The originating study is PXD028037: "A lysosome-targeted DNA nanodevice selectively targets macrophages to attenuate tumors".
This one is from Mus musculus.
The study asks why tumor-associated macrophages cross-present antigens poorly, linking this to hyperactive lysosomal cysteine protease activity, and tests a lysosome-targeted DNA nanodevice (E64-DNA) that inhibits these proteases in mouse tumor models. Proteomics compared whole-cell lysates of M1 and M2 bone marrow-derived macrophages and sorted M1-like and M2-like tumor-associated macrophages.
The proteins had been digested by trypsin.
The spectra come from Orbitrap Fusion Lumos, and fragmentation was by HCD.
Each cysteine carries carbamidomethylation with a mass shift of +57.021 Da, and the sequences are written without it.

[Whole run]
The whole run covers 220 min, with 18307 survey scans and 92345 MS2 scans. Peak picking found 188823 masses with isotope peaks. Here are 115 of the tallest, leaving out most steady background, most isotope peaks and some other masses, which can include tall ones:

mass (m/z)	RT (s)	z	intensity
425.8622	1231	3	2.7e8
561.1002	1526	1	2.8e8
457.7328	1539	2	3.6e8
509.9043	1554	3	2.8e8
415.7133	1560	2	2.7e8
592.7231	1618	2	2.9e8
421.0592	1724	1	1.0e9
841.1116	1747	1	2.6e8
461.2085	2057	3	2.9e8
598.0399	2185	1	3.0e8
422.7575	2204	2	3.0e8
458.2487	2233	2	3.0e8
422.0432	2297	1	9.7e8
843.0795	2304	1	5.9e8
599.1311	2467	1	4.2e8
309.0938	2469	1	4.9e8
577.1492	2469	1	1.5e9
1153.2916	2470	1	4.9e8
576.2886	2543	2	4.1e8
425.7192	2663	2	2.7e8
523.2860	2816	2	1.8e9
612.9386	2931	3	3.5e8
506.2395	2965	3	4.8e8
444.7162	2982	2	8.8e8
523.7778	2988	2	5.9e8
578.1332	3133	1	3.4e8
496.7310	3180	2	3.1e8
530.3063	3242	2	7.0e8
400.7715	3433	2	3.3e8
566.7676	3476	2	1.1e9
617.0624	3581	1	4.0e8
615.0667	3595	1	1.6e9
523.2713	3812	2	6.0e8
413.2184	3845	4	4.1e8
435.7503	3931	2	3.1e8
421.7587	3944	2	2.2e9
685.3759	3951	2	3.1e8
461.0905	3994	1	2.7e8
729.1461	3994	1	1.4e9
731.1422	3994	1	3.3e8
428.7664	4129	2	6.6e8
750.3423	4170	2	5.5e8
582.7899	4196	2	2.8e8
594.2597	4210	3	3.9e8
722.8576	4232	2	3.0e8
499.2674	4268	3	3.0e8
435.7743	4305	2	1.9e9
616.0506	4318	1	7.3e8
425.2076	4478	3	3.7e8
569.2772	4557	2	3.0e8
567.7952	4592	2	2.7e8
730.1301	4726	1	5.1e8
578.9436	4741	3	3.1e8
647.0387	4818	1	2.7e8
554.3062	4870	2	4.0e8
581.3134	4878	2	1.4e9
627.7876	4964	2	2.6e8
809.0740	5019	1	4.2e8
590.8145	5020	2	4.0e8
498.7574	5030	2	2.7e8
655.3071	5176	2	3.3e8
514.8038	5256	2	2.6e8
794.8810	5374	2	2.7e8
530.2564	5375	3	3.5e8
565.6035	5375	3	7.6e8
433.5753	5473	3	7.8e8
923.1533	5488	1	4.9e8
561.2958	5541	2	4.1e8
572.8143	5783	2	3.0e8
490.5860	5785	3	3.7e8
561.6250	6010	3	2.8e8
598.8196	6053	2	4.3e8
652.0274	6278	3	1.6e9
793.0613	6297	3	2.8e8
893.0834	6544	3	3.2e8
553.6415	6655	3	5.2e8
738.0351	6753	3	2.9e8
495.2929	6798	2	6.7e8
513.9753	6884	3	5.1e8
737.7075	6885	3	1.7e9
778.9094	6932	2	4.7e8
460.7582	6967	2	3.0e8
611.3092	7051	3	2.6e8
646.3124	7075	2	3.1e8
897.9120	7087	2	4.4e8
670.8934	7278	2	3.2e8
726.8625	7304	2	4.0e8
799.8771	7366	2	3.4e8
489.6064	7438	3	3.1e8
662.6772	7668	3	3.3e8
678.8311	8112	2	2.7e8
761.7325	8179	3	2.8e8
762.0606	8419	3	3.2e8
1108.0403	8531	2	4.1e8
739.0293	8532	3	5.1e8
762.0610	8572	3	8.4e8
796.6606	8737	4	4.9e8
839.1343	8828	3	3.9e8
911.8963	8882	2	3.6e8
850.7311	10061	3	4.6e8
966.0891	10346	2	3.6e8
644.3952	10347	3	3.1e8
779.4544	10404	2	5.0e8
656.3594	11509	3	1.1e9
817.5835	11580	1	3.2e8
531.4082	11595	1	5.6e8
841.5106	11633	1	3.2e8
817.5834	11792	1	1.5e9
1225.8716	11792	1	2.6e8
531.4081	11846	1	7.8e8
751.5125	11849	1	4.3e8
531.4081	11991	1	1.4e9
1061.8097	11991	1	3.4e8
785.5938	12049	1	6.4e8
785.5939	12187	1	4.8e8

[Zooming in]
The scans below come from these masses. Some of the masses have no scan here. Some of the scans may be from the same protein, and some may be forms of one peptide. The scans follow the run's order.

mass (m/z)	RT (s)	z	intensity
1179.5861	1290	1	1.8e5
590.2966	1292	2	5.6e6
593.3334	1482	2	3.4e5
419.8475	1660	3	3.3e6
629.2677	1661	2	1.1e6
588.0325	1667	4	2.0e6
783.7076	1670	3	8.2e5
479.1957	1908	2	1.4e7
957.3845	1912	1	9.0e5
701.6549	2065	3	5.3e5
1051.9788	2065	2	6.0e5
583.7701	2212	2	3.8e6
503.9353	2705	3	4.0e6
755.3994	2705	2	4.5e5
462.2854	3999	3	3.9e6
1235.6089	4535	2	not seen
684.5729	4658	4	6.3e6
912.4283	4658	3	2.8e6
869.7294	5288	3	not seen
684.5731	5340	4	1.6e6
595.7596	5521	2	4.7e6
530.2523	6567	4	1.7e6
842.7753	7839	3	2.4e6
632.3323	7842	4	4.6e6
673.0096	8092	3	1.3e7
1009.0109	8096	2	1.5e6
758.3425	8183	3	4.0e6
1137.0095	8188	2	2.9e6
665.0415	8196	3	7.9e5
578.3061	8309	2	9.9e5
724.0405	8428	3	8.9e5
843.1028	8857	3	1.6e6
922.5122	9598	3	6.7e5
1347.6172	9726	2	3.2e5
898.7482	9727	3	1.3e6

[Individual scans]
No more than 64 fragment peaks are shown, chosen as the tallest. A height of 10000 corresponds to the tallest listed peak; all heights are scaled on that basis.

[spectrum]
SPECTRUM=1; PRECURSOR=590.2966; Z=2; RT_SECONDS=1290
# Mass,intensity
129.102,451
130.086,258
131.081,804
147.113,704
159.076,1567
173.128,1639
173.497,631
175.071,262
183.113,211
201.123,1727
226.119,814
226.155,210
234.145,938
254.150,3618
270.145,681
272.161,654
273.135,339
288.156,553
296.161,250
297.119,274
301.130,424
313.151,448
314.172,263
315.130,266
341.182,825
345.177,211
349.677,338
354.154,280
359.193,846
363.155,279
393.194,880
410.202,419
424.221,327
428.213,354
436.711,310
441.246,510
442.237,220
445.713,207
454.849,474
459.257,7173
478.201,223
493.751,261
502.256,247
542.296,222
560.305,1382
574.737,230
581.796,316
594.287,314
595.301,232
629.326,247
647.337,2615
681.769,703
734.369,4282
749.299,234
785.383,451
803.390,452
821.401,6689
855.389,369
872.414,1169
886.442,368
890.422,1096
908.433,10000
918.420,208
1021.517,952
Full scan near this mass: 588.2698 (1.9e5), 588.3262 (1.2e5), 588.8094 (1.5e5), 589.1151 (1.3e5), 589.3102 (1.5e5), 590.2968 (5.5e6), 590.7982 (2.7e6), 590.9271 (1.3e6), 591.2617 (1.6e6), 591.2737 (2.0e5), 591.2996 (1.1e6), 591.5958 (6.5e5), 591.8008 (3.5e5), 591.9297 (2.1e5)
Candidate: ASLSSSSTPQSK
Assignment confidence: 99%
Runners-up: none
From: Disabled homolog 2 (Dab2, P98078)
Peak identities: y_1 (147.113) | y_2 (234.145) | y_4 (459.257) | y_5 (560.305) | y_6 (647.337) | y_7 (734.369) | y_8 (821.401) | y_9 (908.433) | y_10 (1021.517) | b_2 (159.076) | b_3 (272.161) | b_4 (359.193) | y_1-H2O (129.102) | y_1-NH3 (130.086) | y_3-NH3 (345.177) | y_4-H2O (441.246) | y_5-H2O (542.296) | y_6-H2O (629.326) | y_8-H2O (803.390) | y_9-H2O (890.422) | y_9-H2O²⁺ (445.713) | y_10-H2O²⁺ (502.256) | b_3-H2O (254.150) | b_4-H2O (341.182) | b_5-H2O (428.213) | a_2 (131.081) | int(SL-CO) (173.128) | int(SS) (175.071) | int(SL-H2O) (183.113) | int(SL) (201.123) | int(PQ) (226.119) | int(SLS-H2O) (270.145) | int(SLS) (288.156) | int(PQS) (313.151)

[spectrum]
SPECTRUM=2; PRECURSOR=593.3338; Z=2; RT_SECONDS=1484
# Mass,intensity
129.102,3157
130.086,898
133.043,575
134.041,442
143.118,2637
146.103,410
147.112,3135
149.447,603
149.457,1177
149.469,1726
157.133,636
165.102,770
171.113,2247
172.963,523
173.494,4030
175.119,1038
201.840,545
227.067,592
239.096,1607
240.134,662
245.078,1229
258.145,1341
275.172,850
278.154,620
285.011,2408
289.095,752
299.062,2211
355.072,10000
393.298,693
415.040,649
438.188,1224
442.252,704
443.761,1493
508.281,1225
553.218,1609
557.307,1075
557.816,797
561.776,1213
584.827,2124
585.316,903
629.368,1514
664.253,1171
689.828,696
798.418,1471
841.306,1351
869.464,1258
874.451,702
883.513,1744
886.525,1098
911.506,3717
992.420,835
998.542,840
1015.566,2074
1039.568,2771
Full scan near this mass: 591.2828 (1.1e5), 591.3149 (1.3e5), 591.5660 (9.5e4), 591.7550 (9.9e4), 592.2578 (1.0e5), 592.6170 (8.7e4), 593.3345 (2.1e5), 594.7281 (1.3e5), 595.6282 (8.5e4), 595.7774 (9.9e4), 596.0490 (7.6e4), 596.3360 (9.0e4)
Candidate: AVETRPSGLQK
Assignment confidence: 99%
Runners-up: none
From: MAP7 domain-containing protein 1 (Map7d1, A2AJI0)
Peak identities: y_1 (147.112) | y_2 (275.172) | y_6 (629.368) | y_8 (886.525) | y_8²⁺ (443.761) | y_9 (1015.566) | y_9²⁺ (508.281) | y_10²⁺ (557.816) | b_2 (171.113) | b_5 (557.307) | b_8 (798.418) | b_9 (911.506) | b_10 (1039.568) | y_1-H2O (129.102) | y_1-NH3 (130.086) | y_2-NH3 (258.145) | y_9-NH3 (998.542) | a_2 (143.118) | prec-NH3²⁺ (584.827)

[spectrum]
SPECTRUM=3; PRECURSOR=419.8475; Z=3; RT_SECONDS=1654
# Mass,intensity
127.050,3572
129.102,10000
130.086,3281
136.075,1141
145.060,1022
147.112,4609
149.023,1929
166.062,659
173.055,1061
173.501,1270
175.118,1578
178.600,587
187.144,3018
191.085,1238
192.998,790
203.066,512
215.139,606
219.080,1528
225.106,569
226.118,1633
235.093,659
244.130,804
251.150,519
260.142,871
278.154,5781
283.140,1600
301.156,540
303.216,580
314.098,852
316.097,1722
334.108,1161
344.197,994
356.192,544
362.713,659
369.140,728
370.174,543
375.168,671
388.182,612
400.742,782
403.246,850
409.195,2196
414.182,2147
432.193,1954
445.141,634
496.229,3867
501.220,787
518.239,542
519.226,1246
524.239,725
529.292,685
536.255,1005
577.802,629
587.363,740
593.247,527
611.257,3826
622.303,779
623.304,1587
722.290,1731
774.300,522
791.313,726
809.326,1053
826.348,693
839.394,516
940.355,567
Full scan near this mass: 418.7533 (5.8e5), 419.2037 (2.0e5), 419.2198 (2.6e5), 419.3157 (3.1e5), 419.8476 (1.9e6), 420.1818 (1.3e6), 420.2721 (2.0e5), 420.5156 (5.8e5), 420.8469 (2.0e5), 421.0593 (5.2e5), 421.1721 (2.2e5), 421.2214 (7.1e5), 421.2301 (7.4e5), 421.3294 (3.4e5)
Candidate: GDKMSQDSMMK
Assignment confidence: 99%
Runners-up: none
From: Disabled homolog 2 (Dab2, P98078)
Peak identities: y_1 (147.112) | y_2 (278.154) | y_3 (409.195) | y_4 (496.229) | y_5 (611.257) | y_7 (826.348) | b_2 (173.055) | b_3 (301.156) | b_4 (432.193) | b_5 (519.226) | y_1-H2O (129.102) | y_1-NH3 (130.086) | y_2-H2O (260.142) | y_5-H2O (593.247) | y_6-NH3 (722.290) | y_7-NH3 (809.326) | y_8-NH3 (940.355) | b_3-H2O (283.140) | b_4-H2O (414.182) | b_5-H2O (501.220) | a_2 (145.060) | int(MS-CO) (191.085) | int(DS) (203.066) | int(MS) (219.080) | int(DK) (244.130) | int(DSM-H2O) (316.097) | int(DSM) (334.108) | int(DKM) (375.168)

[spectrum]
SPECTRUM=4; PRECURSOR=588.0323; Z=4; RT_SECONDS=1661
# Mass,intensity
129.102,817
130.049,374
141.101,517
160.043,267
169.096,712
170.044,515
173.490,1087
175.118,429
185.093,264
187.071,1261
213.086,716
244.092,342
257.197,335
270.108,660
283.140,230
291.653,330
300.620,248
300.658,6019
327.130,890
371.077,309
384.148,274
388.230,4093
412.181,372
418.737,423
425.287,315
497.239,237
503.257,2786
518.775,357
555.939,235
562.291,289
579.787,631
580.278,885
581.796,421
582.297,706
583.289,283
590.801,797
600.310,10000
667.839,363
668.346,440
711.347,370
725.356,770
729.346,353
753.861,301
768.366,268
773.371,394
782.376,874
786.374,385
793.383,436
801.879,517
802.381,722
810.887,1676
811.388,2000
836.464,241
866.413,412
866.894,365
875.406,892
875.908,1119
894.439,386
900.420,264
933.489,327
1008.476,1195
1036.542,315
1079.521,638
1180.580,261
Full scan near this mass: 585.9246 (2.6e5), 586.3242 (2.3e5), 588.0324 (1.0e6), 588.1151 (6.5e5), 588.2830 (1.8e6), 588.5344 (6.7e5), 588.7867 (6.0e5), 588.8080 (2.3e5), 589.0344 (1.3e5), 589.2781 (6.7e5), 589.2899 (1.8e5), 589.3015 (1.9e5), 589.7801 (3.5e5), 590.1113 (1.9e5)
Candidate: KKPAPDAQAESGPGDGGGEPDGGVR
Assignment confidence: 99%
Runners-up: none
From: La-related protein 1 (Larp1, Q6ZQ58)
Peak identities: y_1 (175.118) | y_4 (388.230) | y_5 (503.257) | y_6 (600.310) | y_6²⁺ (300.658) | y_7 (729.346) | y_8 (786.374) | y_10 (900.420) | b_2 (257.197) | b_2²⁺ (129.102) | b_4 (425.287) | b_8 (836.464) | b_8²⁺ (418.737) | b_10 (1036.542) | b_10²⁺ (518.775) | b_11²⁺ (562.291) | b_12²⁺ (590.801) | b_14²⁺ (667.839) | b_15²⁺ (725.356) | b_16²⁺ (753.861) | b_17²⁺ (782.376) | b_18²⁺ (810.887) | b_19²⁺ (875.406) | y_6-H2O (582.297) | y_6-NH3 (583.289) | y_6-H2O²⁺ (291.653) | y_7-H2O (711.347) | y_8-H2O (768.366) | b_12-H2O²⁺ (581.796) | b_17-H2O²⁺ (773.371) | b_18-H2O²⁺ (801.879) | b_18-NH3²⁺ (802.381) | b_19-NH3²⁺ (866.894) | int(PA-CO) (141.101) | int(PA) (169.096) | int(PD-CO) (185.093) | int(DA) (187.071) | int(PD) (213.086) | int(GGE) (244.092) | int(PGD) (270.108) | int(GPGD) (327.130) | int(PGDGG) (384.148) | int(PDAQ) (412.181) | b_14²⁺ isotope (668.346) | b_18²⁺ isotope (811.388) | b_19²⁺ isotope (875.908)

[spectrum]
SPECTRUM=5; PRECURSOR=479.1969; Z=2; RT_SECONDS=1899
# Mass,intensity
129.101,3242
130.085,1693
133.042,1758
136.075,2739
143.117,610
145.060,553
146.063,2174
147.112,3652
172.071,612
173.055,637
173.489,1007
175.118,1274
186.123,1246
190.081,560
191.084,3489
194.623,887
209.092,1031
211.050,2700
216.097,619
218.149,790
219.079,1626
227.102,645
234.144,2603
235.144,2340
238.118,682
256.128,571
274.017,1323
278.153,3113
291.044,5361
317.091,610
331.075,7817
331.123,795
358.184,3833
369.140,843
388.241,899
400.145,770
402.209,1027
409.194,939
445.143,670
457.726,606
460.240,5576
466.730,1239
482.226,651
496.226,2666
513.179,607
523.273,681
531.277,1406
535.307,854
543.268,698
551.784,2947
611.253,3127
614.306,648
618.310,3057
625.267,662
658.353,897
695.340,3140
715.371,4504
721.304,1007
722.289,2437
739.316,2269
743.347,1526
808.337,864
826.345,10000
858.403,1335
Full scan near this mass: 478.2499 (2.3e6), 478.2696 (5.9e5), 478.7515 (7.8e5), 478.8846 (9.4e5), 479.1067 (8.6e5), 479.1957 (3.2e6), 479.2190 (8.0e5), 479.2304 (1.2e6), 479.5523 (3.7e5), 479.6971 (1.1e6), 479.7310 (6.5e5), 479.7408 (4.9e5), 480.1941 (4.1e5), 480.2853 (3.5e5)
Relative to scan 3, this peptide measures about 300.14 Da lighter. Shared peaks include that scan's y_1, y_2, y_3, y_4, y_5 and y_7. Shifted by that mass: that scan's b_5 to 219.079 (b_2 here).
Candidate: MSQDSMMK
Assignment confidence: 99%
Runners-up: none
From: Disabled homolog 2 (Dab2, P98078)
Peak identities: y_1 (147.112) | y_2 (278.153) | y_3 (409.194) | y_4 (496.226) | y_5 (611.253) | y_6 (739.316) | y_7 (826.345) | b_2 (219.079) | y_1-H2O (129.101) | y_1-NH3 (130.085) | y_6-H2O (721.304) | y_6-NH3 (722.289) | y_7-H2O (808.337) | b_4-NH3 (445.143) | a_2 (191.084) | int(SQD) (331.123)

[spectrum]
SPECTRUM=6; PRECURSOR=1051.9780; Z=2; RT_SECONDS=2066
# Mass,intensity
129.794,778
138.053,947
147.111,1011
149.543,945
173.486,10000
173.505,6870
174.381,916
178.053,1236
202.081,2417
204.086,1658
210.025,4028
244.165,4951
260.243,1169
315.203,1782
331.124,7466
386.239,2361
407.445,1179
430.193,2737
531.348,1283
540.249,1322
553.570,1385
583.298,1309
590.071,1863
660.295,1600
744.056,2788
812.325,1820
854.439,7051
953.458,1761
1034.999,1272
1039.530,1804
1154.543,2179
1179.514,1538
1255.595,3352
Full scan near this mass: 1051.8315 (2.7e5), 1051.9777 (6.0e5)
Candidate: SNEVETSTTN(+0.98)GQPDQQAAPK
Assignment confidence: 90%
Runners-up: none
From: Disabled homolog 2 (Dab2, P98078)
Peak identities: y_1 (147.111) | y_2 (244.165) | y_3 (315.203) | y_4 (386.239) | y_8 (854.439) | y_10 (1039.530) | y_11 (1154.543) | y_12 (1255.595) | b_2 (202.081) | b_3 (331.124) | b_4 (430.193) | b_6 (660.295)

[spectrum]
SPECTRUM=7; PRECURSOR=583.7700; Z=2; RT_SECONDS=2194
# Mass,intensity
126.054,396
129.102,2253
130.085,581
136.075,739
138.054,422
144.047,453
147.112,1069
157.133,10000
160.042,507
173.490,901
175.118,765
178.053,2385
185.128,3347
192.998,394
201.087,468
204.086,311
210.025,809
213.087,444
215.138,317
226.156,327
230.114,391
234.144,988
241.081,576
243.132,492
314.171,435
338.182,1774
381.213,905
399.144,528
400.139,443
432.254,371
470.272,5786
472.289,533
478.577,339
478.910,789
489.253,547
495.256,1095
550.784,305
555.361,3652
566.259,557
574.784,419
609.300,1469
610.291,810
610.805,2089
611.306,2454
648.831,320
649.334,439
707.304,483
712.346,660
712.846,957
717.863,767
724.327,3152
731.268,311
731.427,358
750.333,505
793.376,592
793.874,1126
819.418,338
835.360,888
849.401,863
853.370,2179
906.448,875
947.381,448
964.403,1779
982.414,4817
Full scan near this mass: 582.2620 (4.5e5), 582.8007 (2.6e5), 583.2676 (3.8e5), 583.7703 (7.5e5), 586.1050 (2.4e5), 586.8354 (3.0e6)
Candidate: IAECM(+15.99)RNEK
Assignment confidence: 85%
Runners-up: none
From: Membrane-associated guanylate kinase, WW and PDZ domain-containing protein 1 (Magi1, B9EKC0)
Peak identities: y_1 (147.112) | y_6 (853.370) | y_7 (982.414) | b_2 (185.128) | b_3 (314.171) | y_1-H2O (129.102) | y_1-NH3 (130.085) | y_6-H2O (835.360) | y_7-H2O (964.403) | a_2 (157.133)

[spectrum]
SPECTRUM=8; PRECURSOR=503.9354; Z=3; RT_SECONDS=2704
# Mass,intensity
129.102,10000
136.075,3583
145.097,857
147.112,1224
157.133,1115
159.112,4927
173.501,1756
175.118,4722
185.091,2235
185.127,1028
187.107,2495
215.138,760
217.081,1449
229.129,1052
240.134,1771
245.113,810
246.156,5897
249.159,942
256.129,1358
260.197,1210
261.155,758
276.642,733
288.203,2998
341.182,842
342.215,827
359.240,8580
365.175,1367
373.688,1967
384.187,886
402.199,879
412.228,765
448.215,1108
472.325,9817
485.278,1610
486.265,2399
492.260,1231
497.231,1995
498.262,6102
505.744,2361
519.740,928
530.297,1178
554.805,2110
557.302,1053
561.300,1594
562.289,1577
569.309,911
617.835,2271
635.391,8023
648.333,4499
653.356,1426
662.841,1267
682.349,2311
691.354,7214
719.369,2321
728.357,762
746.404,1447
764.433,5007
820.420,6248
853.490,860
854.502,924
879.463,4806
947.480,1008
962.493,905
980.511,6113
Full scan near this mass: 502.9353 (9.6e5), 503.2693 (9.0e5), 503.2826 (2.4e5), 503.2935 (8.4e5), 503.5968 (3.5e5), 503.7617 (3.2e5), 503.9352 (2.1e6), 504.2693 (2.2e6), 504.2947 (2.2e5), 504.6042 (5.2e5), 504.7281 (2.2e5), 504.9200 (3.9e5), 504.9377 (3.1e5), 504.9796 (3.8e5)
Candidate: KGSEKTDEYLLAR
Assignment confidence: 99%
Runners-up: none
From: Disabled homolog 2 (Dab2, P98078)
Peak identities: y_1 (175.118) | y_2 (246.156) | y_3 (359.240) | y_4 (472.325) | y_5 (635.391) | y_6 (764.433) | y_7 (879.463) | y_8 (980.511) | y_9²⁺ (554.805) | y_11²⁺ (662.841) | y_12²⁺ (691.354) | b_4 (402.199) | b_5 (530.297) | b_7²⁺ (373.688) | b_9²⁺ (519.740) | y_2-NH3 (229.129) | y_3-NH3 (342.215) | y_8-H2O (962.493) | y_12-H2O²⁺ (682.349) | b_3-NH3 (256.129) | b_4-H2O (384.187) | b_7-H2O (728.357) | b_7-NH3²⁺ (365.175) | prec-NH3³⁺ (498.262) | int(LA-CO) (157.133) | int(LA) (185.127) | int(SE) (217.081) | Y immonium (136.075)

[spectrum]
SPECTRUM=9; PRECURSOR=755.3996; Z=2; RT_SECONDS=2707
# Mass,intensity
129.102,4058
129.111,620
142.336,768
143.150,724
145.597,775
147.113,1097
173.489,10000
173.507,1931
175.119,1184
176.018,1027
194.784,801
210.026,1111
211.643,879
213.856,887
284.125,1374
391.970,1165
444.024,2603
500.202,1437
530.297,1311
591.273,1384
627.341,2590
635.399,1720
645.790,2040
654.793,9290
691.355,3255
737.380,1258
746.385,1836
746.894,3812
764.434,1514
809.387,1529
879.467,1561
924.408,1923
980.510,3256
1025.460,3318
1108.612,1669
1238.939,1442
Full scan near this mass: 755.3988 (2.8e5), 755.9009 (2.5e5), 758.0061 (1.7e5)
The same neutral mass as scan 8, in a different charge state and at about the same time. Recurring here: that scan's b_5, y_1, y_5, y_6, y_7, y_8 and y_12²⁺.
Candidate: KGSEKTDEYLLAR
Assignment confidence: 99%
Runners-up: none
From: Disabled homolog 2 (Dab2, P98078)
Peak identities: y_1 (175.119) | y_5 (635.399) | y_6 (764.434) | y_7 (879.467) | y_8 (980.510) | y_9 (1108.612) | y_12²⁺ (691.355) | b_5 (530.297) | prec-H2O²⁺ (746.385) | prec-NH3²⁺ (746.894)
Further peaks fit a co-eluting peptide: DSPGETDAFGNSEGK, charge 2, m/z 755.82; its peaks: y_1 (147.113) | y_6 (591.273) | y_8 (809.387) | y_9 (924.408) | y_10 (1025.460)

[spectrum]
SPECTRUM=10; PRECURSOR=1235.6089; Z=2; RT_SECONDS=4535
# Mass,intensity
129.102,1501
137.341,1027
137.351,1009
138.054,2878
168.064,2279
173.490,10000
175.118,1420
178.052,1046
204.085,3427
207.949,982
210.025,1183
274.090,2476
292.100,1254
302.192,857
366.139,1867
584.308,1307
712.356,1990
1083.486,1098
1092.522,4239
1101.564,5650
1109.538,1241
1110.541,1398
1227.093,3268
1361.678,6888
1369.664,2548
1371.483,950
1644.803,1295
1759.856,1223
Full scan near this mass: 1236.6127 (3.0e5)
Candidate: TGKPEAQGGPWPYPSSQTQQAVR
Assignment confidence: 90%
Runners-up: none
From: Disabled homolog 2 (Dab2, P98078)
Peak identities: y_1 (175.118) | y_10 (1101.564) | y_12 (1361.678) | y_14 (1644.803) | y_20²⁺ (1092.522) | b_6 (584.308) | b_7 (712.356) | b_11 (1109.538) | b_13 (1369.664) | prec-NH3²⁺ (1227.093) | b_11 isotope (1110.541)

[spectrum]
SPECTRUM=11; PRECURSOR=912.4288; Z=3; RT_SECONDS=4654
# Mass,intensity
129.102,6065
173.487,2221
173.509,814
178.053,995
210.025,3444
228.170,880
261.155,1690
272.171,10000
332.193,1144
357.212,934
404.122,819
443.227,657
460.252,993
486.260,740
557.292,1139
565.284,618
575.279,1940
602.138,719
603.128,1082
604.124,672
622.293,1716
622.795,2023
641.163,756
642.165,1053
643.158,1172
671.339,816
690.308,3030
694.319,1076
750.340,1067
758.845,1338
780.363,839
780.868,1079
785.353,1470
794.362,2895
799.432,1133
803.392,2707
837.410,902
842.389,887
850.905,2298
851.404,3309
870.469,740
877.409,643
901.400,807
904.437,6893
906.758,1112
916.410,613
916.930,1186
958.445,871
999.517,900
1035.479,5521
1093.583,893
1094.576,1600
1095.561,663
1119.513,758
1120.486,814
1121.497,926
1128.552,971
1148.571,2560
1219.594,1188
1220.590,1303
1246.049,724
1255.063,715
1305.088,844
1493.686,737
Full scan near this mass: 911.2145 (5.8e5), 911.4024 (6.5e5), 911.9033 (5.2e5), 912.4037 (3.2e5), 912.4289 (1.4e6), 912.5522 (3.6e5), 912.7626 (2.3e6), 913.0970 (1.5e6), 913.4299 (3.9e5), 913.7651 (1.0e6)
Candidate: KVEEANKAEEN(+0.98)GSEALMTLDDQANK
Assignment confidence: 98%
Runners-up: none
From: Disabled homolog 2 (Dab2, P98078)
Peak identities: y_2 (261.155) | y_3 (332.193) | y_4 (460.252) | y_5 (575.279) | y_6 (690.308) | y_7 (803.392) | y_8 (904.437) | y_9 (1035.479) | y_10 (1148.571) | y_11 (1219.594) | b_2 (228.170) | b_3 (357.212) | b_4 (486.260) | b_5 (557.292) | b_6 (671.339) | b_7 (799.432) | b_8 (870.469) | b_9 (999.517) | b_10 (1128.552) | b_11²⁺ (622.293) | b_13²⁺ (694.319) | b_14²⁺ (758.845) | b_15²⁺ (794.362) | b_16²⁺ (850.905) | b_17²⁺ (916.410) | y_1-H2O (129.102) | y_4-NH3 (443.227) | y_23-NH3²⁺ (1246.049) | b_14-NH3²⁺ (750.340) | b_15-H2O²⁺ (785.353) | b_16-NH3²⁺ (842.389) | b_18-NH3²⁺ (958.445) | prec-NH3³⁺ (906.758) | b_11²⁺ isotope (622.795) | b_16²⁺ isotope (851.404) | y_11 isotope (1220.590)

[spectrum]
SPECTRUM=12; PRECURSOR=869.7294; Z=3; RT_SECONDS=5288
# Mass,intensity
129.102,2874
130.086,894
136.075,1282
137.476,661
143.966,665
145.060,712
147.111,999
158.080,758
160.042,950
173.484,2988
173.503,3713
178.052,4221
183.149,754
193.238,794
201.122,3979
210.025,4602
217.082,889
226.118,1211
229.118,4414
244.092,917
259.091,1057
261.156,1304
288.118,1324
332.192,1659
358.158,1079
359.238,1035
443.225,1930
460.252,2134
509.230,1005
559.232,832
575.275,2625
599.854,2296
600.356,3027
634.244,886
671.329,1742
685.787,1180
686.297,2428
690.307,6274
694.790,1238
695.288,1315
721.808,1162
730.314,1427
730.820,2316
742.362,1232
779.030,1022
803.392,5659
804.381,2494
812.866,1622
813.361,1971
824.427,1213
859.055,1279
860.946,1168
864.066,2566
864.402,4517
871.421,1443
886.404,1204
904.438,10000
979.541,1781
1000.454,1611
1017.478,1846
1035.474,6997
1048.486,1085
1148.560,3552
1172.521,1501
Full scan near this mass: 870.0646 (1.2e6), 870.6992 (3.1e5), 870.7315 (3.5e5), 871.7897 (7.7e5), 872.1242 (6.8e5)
Against scan 11, the neutral mass is about 128.10 Da lighter. The peaks in common include that scan's y_3, y_4, y_5, y_6, y_7, y_8, y_9 and y_10. Shifted by that mass: scan 11's b_3 to 229.118 (b_2 here), b_4 to 358.158 (b_3 here), b_7 to 671.329 (b_6 here), b_8 to 742.362 (b_7 here), b_9 to 871.421 (b_8 here).
Candidate: VEEANKAEEN(+0.98)GSEALMTLDDQANK
Assignment confidence: 95%
Runners-up: none
From: Disabled homolog 2 (Dab2, P98078)
Peak identities: y_1 (147.111) | y_2 (261.156) | y_3 (332.192) | y_4 (460.252) | y_5 (575.275) | y_6 (690.307) | y_7 (803.392) | y_8 (904.438) | y_9 (1035.474) | y_10 (1148.560) | b_2 (229.118) | b_3 (358.158) | b_6 (671.329) | b_7 (742.362) | b_8 (871.421) | b_9 (1000.454) | b_11 (1172.521) | b_13²⁺ (694.790) | b_14²⁺ (730.314) | y_1-H2O (129.102) | y_1-NH3 (130.086) | y_4-NH3 (443.225) | y_9-H2O (1017.478) | y_9-H2O²⁺ (509.230) | b_13-H2O²⁺ (685.787) | b_14-NH3²⁺ (721.808) | a_2 (201.122) | prec-NH3³⁺ (864.066) | int(GS) (145.060) | int(SE) (217.082) | int(DQ) (244.092) | int(EE) (259.091) | int(SEA) (288.118) | b_13²⁺ isotope (695.288) | b_14²⁺ isotope (730.820) | prec-NH3³⁺ isotope (864.402)

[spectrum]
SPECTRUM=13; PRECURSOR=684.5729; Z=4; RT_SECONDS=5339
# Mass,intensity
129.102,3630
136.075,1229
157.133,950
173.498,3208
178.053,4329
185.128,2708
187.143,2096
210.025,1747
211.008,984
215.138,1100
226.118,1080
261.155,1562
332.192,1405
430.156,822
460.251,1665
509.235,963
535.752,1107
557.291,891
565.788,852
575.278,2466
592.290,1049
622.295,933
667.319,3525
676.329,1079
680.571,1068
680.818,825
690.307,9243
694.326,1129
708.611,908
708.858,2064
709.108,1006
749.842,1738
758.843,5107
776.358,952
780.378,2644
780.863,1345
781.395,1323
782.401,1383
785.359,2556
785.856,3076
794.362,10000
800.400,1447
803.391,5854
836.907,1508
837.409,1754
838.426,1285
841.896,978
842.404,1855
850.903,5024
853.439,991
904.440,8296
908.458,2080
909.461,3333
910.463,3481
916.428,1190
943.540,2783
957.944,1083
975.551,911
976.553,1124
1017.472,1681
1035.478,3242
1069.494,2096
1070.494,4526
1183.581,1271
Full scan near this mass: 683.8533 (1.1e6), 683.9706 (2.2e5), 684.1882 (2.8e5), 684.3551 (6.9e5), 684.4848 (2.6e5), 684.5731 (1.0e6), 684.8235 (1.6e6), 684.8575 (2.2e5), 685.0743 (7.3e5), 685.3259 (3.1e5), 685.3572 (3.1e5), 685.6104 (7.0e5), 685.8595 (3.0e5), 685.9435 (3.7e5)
The same neutral mass as scan 11, at another charge, but 11 min later. Recurring here: that scan's y_2, y_3, y_4, y_5, y_6, y_7, y_8 and y_9.
Candidate: KVEEANKAEEN(+0.98)GSEALMTLDDQANK
Assignment confidence: 85%
Runners-up: KVEEAN(+0.98)KAEENGSEALMTLDDQANK 10%
Positional isomers that this scan does not fully resolve.
From: Disabled homolog 2 (Dab2, P98078)
Peak identities for the first candidate: y_2 (261.155) | y_3 (332.192) | y_4 (460.251) | y_5 (575.278) | y_6 (690.307) | y_7 (803.391) | y_8 (904.440) | y_9 (1035.478) | b_5 (557.291) | b_11²⁺ (622.295) | b_13²⁺ (694.326) | b_14²⁺ (758.843) | b_15²⁺ (794.362) | b_16²⁺ (850.903) | b_17²⁺ (916.428) | y_1-H2O (129.102) | y_9-H2O (1017.472) | y_9-H2O²⁺ (509.235) | b_7-NH3 (782.401) | b_8-NH3 (853.439) | b_14-H2O²⁺ (749.842) | b_15-H2O²⁺ (785.359) | b_15-NH3²⁺ (785.856) | b_16-H2O²⁺ (841.896) | b_18-H2O²⁺ (957.944) | int(AL-CO) (157.133) | int(AL) (185.128) | int(TL-CO) (187.143) | int(TL) (215.138) | int(DDQA) (430.156) | b_16-H2O²⁺ isotope (842.404)

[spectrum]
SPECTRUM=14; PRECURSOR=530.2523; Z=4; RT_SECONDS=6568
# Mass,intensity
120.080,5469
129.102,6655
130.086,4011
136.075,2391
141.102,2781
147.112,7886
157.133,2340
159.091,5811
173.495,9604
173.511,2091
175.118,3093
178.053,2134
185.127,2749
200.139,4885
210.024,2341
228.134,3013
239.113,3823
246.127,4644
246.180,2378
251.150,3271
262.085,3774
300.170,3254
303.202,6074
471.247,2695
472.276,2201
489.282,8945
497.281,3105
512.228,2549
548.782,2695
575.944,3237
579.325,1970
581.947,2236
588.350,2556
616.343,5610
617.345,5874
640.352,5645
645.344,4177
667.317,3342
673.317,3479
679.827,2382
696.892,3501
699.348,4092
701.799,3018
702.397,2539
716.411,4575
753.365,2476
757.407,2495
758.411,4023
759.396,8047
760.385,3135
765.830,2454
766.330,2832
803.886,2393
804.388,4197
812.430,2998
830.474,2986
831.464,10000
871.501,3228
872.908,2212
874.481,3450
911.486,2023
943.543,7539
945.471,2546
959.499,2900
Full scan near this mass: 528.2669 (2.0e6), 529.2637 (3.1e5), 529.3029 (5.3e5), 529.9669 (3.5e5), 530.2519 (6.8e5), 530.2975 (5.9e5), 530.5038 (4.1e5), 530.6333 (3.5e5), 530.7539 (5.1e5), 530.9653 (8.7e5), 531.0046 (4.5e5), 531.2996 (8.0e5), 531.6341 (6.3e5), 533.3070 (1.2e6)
Candidate: TCIHTFFDHQDQVWGVK
Assignment confidence: 99%
Runners-up: none
From: Superkiller complex protein 8 (Skic8, Q9ERF3)
Peak identities: y_1 (147.112) | y_2 (246.180) | y_3 (303.202) | y_4 (489.282) | y_5 (588.350) | y_6 (716.411) | y_8 (959.499) | y_9²⁺ (548.782) | y_11²⁺ (679.827) | y_12²⁺ (753.365) | y_13²⁺ (803.886) | y_14³⁺ (581.947) | b_2 (262.085) | b_4 (512.228) | b_11²⁺ (701.799) | b_12²⁺ (765.830) | y_1-H2O (129.102) | y_1-NH3 (130.086) | y_8-H2O²⁺ (471.247) | F immonium (120.080) | W immonium (159.091) | b_12²⁺ isotope (766.330) | y_13²⁺ isotope (804.388)

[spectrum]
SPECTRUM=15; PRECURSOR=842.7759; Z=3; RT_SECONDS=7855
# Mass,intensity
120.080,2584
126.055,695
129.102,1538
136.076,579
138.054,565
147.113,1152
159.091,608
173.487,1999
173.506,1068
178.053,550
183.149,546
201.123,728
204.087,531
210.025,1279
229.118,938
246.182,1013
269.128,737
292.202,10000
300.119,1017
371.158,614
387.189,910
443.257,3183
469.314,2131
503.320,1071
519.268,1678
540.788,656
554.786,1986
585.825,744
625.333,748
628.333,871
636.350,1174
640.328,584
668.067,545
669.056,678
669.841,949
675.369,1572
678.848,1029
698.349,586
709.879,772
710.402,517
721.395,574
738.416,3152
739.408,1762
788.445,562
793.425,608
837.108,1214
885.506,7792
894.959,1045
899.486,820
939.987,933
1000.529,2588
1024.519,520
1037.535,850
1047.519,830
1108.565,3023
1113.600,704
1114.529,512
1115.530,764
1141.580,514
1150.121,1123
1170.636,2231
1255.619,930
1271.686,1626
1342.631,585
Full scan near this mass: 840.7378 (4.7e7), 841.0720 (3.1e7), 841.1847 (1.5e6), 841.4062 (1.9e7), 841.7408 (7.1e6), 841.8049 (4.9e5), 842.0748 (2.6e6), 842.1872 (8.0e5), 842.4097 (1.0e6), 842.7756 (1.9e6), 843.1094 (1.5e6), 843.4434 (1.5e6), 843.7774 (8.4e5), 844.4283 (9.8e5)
Candidate: NGPLKDIPSDAFTGLDPLGDKEVK
Assignment confidence: 99%
Runners-up: none
From: Disabled homolog 2 (Dab2, P98078)
Peak identities: y_1 (147.113) | y_2 (246.182) | y_4 (503.320) | y_6 (675.369) | y_7 (788.445) | y_8 (885.506) | y_8²⁺ (443.257) | y_9 (1000.529) | y_10 (1113.600) | y_11 (1170.636) | y_11²⁺ (585.825) | y_12 (1271.686) | y_12²⁺ (636.350) | y_13²⁺ (709.879) | y_17²⁺ (894.959) | b_3 (269.128) | b_6 (625.333) | b_7 (738.416) | b_10 (1037.535) | b_10²⁺ (519.268) | b_11 (1108.565) | b_11²⁺ (554.786) | b_12 (1255.619) | b_13²⁺ (678.848) | y_1-H2O (129.102) | b_7-NH3 (721.395) | b_13-H2O²⁺ (669.841) | b_14-H2O²⁺ (698.349) | prec-NH3³⁺ (837.108) | int(DI-CO) (201.123) | int(DI) (229.118) | int(PSD) (300.119) | int(PSDA) (371.158) | int(TGLD) (387.189) | int(PLGDKE) (640.328) | F immonium (120.080)

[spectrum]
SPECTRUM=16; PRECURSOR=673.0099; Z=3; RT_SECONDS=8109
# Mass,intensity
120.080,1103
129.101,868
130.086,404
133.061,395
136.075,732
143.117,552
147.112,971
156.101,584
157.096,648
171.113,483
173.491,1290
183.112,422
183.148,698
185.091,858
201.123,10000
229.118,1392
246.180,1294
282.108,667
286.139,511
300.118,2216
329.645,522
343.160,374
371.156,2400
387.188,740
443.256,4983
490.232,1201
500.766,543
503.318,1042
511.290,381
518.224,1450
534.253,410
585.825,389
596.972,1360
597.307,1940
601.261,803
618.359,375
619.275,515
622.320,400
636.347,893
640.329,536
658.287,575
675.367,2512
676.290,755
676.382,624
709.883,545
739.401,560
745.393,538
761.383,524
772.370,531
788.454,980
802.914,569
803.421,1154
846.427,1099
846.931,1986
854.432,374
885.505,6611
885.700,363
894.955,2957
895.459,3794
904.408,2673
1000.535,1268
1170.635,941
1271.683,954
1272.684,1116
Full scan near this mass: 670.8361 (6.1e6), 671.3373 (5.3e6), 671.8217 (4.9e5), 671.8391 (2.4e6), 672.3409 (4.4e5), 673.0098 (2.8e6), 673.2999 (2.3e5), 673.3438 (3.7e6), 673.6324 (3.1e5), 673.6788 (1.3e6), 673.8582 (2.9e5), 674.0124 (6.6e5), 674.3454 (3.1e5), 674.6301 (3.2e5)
Relative to scan 15, the neutral mass is about 509.30 Da lighter. The peaks in common include scan 15's y_8²⁺, y_9, y_11, y_11²⁺, y_12, y_12²⁺, y_13²⁺ and y_17²⁺. Shifted by that mass: that scan's b_7 to 229.118 (b_2 here).
Candidate: DIPSDAFTGLDPLGDKEVK
Assignment confidence: 99%
Runners-up: none
From: Disabled homolog 2 (Dab2, P98078)
Peak identities: y_1 (147.112) | y_2 (246.180) | y_4 (503.318) | y_6 (675.367) | y_7 (788.454) | y_8 (885.505) | y_8²⁺ (443.256) | y_9 (1000.535) | y_9²⁺ (500.766) | y_11 (1170.635) | y_11²⁺ (585.825) | y_12 (1271.683) | y_12²⁺ (636.347) | y_13²⁺ (709.883) | y_14²⁺ (745.393) | y_15²⁺ (802.914) | y_16²⁺ (846.427) | y_17²⁺ (894.955) | y_17³⁺ (596.972) | b_2 (229.118) | b_9 (904.408) | y_1-H2O (129.101) | y_1-NH3 (130.086) | a_2 (201.123) | int(GL-CO) (143.117) | int(PS-CO) (157.096) | int(GL) (171.113) | int(PS) (185.091) | int(PSD-H2O) (282.108) | int(GLD) (286.139) | int(PSD) (300.118) | int(PSDA) (371.156) | int(TGLD) (387.188) | int(PLGDK) (511.290) | int(PSDAF) (518.224) | int(PSDAFT) (619.275) | int(PLGDKE) (640.329) | F immonium (120.080) | y_17³⁺ isotope (597.307) | y_16²⁺ isotope (846.931) | y_17²⁺ isotope (895.459) | y_12 isotope (1272.684)

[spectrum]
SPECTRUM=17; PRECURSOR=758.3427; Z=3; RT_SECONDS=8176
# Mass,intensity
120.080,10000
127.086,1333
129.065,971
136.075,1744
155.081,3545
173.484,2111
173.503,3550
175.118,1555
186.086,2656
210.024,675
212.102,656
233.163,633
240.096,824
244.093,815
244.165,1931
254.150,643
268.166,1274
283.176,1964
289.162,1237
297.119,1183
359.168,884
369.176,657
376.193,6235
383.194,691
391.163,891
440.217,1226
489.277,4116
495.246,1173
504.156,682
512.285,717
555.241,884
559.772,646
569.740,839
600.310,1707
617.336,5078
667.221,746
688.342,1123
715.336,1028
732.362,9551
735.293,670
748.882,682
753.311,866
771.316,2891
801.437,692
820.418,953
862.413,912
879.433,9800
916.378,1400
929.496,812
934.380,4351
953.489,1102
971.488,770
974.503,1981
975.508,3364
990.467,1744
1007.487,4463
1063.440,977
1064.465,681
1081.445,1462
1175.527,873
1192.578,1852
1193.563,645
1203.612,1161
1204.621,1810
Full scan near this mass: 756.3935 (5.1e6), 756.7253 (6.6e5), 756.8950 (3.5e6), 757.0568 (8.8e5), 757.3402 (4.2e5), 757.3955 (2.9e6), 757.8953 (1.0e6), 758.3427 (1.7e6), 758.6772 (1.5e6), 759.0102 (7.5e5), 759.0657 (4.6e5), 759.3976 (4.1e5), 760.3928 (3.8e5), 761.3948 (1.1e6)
Candidate: GPLN(+0.98)GDTDYFGQQFDQLSNR
Assignment confidence: 98%
Runners-up: none
From: Disabled homolog 2 (Dab2, P98078)
Peak identities: y_1 (175.118) | y_2 (289.162) | y_3 (376.193) | y_4 (489.277) | y_5 (617.336) | y_6 (732.362) | y_7 (879.433) | y_8 (1007.487) | y_10 (1192.578) | b_2 (155.081) | b_3 (268.166) | b_4 (383.194) | b_5 (440.217) | b_6 (555.241) | b_8 (771.316) | b_9 (934.380) | b_10 (1081.445) | y_3-NH3 (359.168) | y_5-NH3 (600.310) | y_6-NH3 (715.336) | y_7-NH3 (862.413) | y_8-NH3 (990.467) | y_8-H2O²⁺ (495.246) | y_9-NH3²⁺ (559.772) | y_10-NH3 (1175.527) | b_8-H2O (753.311) | b_9-H2O (916.378) | b_10-H2O (1063.440) | a_2 (127.086) | int(GQ) (186.086) | int(DQ) (244.093) | int(QFD) (391.163) | F immonium (120.080) | Y immonium (136.075)

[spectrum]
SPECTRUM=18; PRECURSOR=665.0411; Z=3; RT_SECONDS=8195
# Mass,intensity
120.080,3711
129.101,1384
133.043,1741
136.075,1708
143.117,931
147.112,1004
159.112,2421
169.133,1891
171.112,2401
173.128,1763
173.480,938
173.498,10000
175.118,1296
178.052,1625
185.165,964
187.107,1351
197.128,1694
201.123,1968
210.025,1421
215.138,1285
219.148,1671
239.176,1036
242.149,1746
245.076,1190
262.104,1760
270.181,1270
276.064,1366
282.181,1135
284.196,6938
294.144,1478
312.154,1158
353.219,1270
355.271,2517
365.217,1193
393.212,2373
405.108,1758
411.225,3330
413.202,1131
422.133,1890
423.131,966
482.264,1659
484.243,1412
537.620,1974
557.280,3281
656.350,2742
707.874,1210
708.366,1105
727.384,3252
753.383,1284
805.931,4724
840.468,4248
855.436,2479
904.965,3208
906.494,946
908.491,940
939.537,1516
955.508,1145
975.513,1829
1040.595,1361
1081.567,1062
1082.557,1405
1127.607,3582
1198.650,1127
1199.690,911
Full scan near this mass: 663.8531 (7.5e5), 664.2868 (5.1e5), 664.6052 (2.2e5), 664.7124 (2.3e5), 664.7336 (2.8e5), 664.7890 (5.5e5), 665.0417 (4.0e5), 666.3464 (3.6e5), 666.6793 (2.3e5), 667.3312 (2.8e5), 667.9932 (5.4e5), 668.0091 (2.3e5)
Candidate: LGLVPVSEASTVIAVSSAHR
Assignment confidence: 99%
Runners-up: none
From: Molybdopterin synthase catalytic subunit (Mocs2, Q9Z223)
Peak identities: y_1 (175.118) | y_5 (557.280) | y_6 (656.350) | y_7 (727.384) | y_8 (840.468) | y_9 (939.537) | y_10 (1040.595) | y_11 (1127.607) | y_12 (1198.650) | y_14²⁺ (707.874) | y_16²⁺ (805.931) | b_2 (171.112) | b_3 (284.196) | a_2 (143.117) | int(GLV) (270.181) | int(PVSE) (413.202) | int(PVSEA) (484.243)

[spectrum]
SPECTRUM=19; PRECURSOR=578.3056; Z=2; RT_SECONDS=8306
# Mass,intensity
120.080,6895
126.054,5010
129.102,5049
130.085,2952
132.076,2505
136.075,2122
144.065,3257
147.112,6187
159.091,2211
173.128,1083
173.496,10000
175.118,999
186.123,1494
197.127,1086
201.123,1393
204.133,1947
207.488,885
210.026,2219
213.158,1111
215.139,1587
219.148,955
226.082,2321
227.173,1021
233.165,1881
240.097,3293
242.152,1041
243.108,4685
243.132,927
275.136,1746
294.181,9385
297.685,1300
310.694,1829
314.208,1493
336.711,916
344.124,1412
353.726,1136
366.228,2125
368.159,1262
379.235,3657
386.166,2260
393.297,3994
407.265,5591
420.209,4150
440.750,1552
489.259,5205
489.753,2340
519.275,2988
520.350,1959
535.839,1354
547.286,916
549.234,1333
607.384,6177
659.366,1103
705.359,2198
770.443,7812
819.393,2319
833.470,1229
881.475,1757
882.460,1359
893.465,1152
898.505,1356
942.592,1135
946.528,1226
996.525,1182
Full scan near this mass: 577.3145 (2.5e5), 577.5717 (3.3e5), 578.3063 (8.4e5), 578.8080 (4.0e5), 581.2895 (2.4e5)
Candidate: (+42.01)-TNQYSILFK
Assignment confidence: 99%
Runners-up: none
From: Superkiller complex protein 8 (Skic8, Q9ERF3)
Peak identities: y_1 (147.112) | y_2 (294.181) | y_3 (407.265) | y_4 (520.350) | y_5 (607.384) | y_6 (770.443) | y_7 (898.505) | b_1 (144.065) | b_3 (386.166) | b_4 (549.234) | y_1-H2O (129.102) | y_1-NH3 (130.085) | y_7-NH3 (881.475) | y_7-H2O²⁺ (440.750) | b_2-H2O (240.097) | b_3-H2O (368.159) | int(SIL) (314.208) | F immonium (120.080) | Y immonium (136.075)

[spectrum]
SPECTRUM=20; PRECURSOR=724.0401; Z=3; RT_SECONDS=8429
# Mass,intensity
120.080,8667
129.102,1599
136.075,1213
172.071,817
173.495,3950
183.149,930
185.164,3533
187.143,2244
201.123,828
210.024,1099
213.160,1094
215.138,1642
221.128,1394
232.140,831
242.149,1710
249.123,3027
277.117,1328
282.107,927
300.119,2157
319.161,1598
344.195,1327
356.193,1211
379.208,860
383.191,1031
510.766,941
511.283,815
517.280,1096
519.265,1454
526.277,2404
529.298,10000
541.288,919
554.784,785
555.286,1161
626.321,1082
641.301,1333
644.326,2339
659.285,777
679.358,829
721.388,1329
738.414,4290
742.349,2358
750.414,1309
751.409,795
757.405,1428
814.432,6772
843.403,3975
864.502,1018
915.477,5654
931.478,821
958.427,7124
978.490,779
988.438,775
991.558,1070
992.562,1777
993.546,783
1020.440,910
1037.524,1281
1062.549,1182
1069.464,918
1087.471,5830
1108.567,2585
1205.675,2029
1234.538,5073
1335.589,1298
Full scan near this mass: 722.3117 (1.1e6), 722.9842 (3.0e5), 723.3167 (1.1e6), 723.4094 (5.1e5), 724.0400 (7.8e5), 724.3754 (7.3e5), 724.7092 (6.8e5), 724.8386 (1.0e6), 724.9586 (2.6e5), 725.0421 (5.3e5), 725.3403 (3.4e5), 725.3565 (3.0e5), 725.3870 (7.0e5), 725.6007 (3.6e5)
Against scan 15, the neutral mass is about 356.21 Da lighter. Recurring here: that scan's b_7, b_10, b_10²⁺, b_11 and b_11²⁺. Shifted by that mass: that scan's y_6 to 319.161 (y_3 here), y_8 to 529.298 (y_5 here), y_9 to 644.326 (y_6 here), y_10 to 757.405 (y_7 here), y_11 to 814.432 (y_8 here).
Candidate: NGPLKDIPSDAFTGLDPLGDK
Assignment confidence: 99%
Runners-up: none
From: Disabled homolog 2 (Dab2, P98078)
Peak identities: y_3 (319.161) | y_5 (529.298) | y_6 (644.326) | y_7 (757.405) | y_7²⁺ (379.208) | y_8 (814.432) | y_9 (915.477) | y_10 (1062.549) | b_2 (172.071) | b_7 (738.414) | b_10 (1037.524) | b_10²⁺ (519.265) | b_11 (1108.567) | b_11²⁺ (554.784) | y_1-H2O (129.102) | y_5-H2O (511.283) | y_6-H2O (626.321) | b_7-NH3 (721.388) | int(PSD-H2O) (282.107) | int(PSD) (300.119) | int(GLDP) (383.191) | F immonium (120.080)

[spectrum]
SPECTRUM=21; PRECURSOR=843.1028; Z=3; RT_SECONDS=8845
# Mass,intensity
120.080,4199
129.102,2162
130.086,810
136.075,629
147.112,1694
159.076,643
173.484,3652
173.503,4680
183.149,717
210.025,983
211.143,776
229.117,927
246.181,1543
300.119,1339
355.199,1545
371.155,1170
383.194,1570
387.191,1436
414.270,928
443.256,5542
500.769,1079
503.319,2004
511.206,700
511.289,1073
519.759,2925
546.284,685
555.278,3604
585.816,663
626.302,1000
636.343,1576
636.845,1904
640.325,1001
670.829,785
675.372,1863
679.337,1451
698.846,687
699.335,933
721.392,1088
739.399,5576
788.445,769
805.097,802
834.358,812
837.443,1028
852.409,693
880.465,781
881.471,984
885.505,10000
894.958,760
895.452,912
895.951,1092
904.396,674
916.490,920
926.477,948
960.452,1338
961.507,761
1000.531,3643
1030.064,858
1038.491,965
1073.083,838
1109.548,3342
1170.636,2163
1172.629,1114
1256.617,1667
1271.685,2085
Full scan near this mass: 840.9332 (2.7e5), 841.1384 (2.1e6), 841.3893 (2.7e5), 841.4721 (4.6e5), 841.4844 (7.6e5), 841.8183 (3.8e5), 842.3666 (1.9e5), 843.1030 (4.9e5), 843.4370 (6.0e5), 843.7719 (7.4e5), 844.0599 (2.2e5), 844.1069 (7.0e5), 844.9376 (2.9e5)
Relative to scan 15, the neutral mass is about 0.98 Da heavier. The peaks in common include scan 15's y_8, y_8²⁺, y_9, y_11, y_11²⁺, y_12, y_12²⁺ and y_17²⁺. Shifted by that mass, divided by the ion's charge: scan 15's b_7 to 739.399, b_10²⁺ to 519.759, b_11 to 1109.548, b_11²⁺ to 555.278, b_12 to 1256.617.
Candidate: N(+0.98)GPLKDIPSDAFTGLDPLGDKEVK
Assignment confidence: 95%
Runners-up: none
From: Disabled homolog 2 (Dab2, P98078)
Peak identities: y_1 (147.112) | y_2 (246.181) | y_4 (503.319) | y_6 (675.372) | y_7 (788.445) | y_8 (885.505) | y_8²⁺ (443.256) | y_9 (1000.531) | y_9²⁺ (500.769) | y_11 (1170.636) | y_11²⁺ (585.816) | y_12 (1271.685) | y_12²⁺ (636.343) | y_17²⁺ (894.958) | b_4 (383.194) | b_5 (511.289) | b_7 (739.399) | b_10²⁺ (519.759) | b_11 (1109.548) | b_11²⁺ (555.278) | b_12 (1256.617) | b_13²⁺ (679.337) | y_1-H2O (129.102) | y_1-NH3 (130.086) | b_7-H2O (721.392) | b_13-NH3²⁺ (670.829) | b_14-H2O²⁺ (698.846) | b_14-NH3²⁺ (699.335) | a_4 (355.199) | int(TG) (159.076) | int(PL-CO) (183.149) | int(PL) (211.143) | int(DI) (229.117) | int(PSD) (300.119) | int(PSDA) (371.155) | int(TGLD) (387.191) | F immonium (120.080) | y_12²⁺ isotope (636.845) | y_17²⁺ isotope (895.452) | y_17²⁺ 2nd isotope (895.951)

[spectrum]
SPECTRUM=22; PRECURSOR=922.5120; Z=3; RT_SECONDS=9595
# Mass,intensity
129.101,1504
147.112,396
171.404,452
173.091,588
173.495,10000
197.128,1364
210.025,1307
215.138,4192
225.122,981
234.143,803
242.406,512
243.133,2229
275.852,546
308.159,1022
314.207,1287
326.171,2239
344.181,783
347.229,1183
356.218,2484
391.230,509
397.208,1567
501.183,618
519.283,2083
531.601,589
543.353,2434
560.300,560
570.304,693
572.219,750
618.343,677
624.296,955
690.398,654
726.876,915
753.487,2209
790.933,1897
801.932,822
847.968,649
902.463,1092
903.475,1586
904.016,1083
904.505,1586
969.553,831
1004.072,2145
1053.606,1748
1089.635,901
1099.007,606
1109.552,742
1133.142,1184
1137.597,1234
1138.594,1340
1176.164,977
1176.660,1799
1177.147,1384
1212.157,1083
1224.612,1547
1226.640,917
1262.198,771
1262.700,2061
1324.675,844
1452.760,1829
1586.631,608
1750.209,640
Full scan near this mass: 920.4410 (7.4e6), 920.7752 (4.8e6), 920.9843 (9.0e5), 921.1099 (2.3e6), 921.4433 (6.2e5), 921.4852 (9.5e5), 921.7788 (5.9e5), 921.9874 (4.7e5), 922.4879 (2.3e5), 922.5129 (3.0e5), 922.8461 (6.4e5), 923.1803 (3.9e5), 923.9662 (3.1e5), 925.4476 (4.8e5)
Candidate: EITASSAVSILIKPEQETDPLPVISK
Assignment confidence: 99%
Runners-up: none
From: Sorting nexin-29 (Snx29, Q9D3S3)
Peak identities: y_1 (147.112) | y_2 (234.143) | y_3 (347.229) | y_5 (543.353) | y_7 (753.487) | y_9 (969.553) | y_11 (1226.640) | y_13 (1452.760) | y_13²⁺ (726.876) | y_14²⁺ (790.933) | y_16²⁺ (904.016) | y_18²⁺ (1004.072) | y_19²⁺ (1053.606) | y_22²⁺ (1176.164) | y_24²⁺ (1262.198) | b_2 (243.133) | b_3 (344.181) | y_1-H2O (129.101) | b_2-H2O (225.122) | b_3-H2O (326.171) | b_4-H2O (397.208) | a_2 (215.138) | int(SIL) (314.207) | y_22²⁺ isotope (1176.660) | y_24²⁺ isotope (1262.700)

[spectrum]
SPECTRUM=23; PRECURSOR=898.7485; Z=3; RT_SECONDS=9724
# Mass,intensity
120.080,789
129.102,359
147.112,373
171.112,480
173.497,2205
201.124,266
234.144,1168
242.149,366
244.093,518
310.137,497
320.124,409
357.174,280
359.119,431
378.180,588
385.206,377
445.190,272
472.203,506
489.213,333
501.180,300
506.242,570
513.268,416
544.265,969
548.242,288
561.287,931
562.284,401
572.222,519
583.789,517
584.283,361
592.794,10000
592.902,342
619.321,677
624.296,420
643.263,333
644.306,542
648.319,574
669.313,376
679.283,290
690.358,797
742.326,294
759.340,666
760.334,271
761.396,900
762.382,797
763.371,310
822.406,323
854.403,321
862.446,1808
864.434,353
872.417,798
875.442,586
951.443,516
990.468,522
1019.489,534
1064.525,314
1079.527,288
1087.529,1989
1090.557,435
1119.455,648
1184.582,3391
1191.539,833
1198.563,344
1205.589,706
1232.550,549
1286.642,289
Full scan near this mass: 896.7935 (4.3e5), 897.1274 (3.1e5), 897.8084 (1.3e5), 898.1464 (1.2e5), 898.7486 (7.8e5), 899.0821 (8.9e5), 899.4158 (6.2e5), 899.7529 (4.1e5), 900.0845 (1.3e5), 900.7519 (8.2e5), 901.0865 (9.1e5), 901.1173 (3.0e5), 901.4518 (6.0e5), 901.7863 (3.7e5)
Candidate: LGVDQMDLFGDMSTPPDLNSPTESK
Assignment confidence: 99%
Runners-up: none
From: Disabled homolog 2 (Dab2, P98078)
Peak identities: y_1 (147.112) | y_2 (234.144) | y_5 (561.287) | y_6 (648.319) | y_8 (875.442) | y_9 (990.468) | y_10 (1087.529) | y_10²⁺ (544.265) | y_11 (1184.582) | y_11²⁺ (592.794) | b_2 (171.112) | b_4 (385.206) | b_5 (513.268) | b_6 (644.306) | b_7 (759.340) | b_8 (872.417) | b_9 (1019.489) | b_11 (1191.539) | y_1-H2O (129.102) | y_11-H2O²⁺ (583.789) | y_11-NH3²⁺ (584.283) | b_8-H2O (854.403) | int(DQ) (244.093) | int(PPD) (310.137) | int(FGD) (320.124) | int(PPDLNS) (624.296) | F immonium (120.080)

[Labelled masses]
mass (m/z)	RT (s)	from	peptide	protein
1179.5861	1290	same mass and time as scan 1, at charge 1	ASLSSSSTPQSK	Dab2
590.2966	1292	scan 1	ASLSSSSTPQSK	Dab2
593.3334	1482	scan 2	AVETRPSGLQK	Map7d1
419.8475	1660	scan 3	GDKMSQDSMMK	Dab2
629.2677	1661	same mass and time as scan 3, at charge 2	GDKMSQDSMMK	Dab2
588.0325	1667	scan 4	KKPAPDAQAESGPGDGGGEPDGGVR	Larp1
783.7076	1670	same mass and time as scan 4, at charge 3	KKPAPDAQAESGPGDGGGEPDGGVR	Larp1
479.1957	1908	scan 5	MSQDSMMK	Dab2
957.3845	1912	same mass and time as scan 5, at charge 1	MSQDSMMK	Dab2
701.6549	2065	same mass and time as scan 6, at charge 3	SNEVETSTTN(+0.98)GQPDQQAAPK	Dab2
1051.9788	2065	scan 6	SNEVETSTTN(+0.98)GQPDQQAAPK	Dab2
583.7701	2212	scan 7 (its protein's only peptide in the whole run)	IAECM(+15.99)RNEK	Magi1 (rests on one peptide)
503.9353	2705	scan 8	KGSEKTDEYLLAR	Dab2
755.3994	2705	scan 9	KGSEKTDEYLLAR	Dab2
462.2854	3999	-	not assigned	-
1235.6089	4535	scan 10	TGKPEAQGGPWPYPSSQTQQAVR	Dab2
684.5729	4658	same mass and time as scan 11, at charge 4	KVEEANKAEEN(+0.98)GSEALMTLDDQANK	Dab2
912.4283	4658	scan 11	KVEEANKAEEN(+0.98)GSEALMTLDDQANK	Dab2
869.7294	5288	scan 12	VEEANKAEEN(+0.98)GSEALMTLDDQANK	Dab2
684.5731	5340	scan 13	KVEEANKAEEN(+0.98)GSEALMTLDDQANK (site uncertain)	Dab2
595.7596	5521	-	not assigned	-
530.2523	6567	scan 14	TCIHTFFDHQDQVWGVK	Skic8
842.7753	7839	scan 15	NGPLKDIPSDAFTGLDPLGDKEVK	Dab2
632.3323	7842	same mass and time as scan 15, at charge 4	NGPLKDIPSDAFTGLDPLGDKEVK	Dab2
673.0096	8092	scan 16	DIPSDAFTGLDPLGDKEVK	Dab2
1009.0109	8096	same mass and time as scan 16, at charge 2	DIPSDAFTGLDPLGDKEVK	Dab2
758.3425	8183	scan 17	GPLN(+0.98)GDTDYFGQQFDQLSNR	Dab2
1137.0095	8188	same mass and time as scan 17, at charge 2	GPLN(+0.98)GDTDYFGQQFDQLSNR	Dab2
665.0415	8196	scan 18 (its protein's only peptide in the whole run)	LGLVPVSEASTVIAVSSAHR	Mocs2 (rests on one peptide)
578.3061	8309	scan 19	(+42.01)-TNQYSILFK	Skic8
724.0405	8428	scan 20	NGPLKDIPSDAFTGLDPLGDK	Dab2
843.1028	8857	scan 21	N(+0.98)GPLKDIPSDAFTGLDPLGDKEVK	Dab2
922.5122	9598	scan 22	EITASSAVSILIKPEQETDPLPVISK	Snx29
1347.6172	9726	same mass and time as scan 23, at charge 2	LGVDQMDLFGDMSTPPDLNSPTESK	Dab2
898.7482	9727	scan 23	LGVDQMDLFGDMSTPPDLNSPTESK	Dab2

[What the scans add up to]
- Scans 1, 3, 5, 6, 8, 9, 10, 11, 12, 13, 15, 16, 17, 20, 21 and 23: 13 peptides of Disabled homolog 2 (Dab2, P98078). These scans cover residues 2-21, 30-42, 65-75, 181-205, 208-232, 322-376 and 624-647 of its 766 residues.
- Scans 14 and 19: 2 peptides of Superkiller complex protein 8 (Skic8, Q9ERF3). These scans cover residues 2-10 and 265-281 of its 305 residues.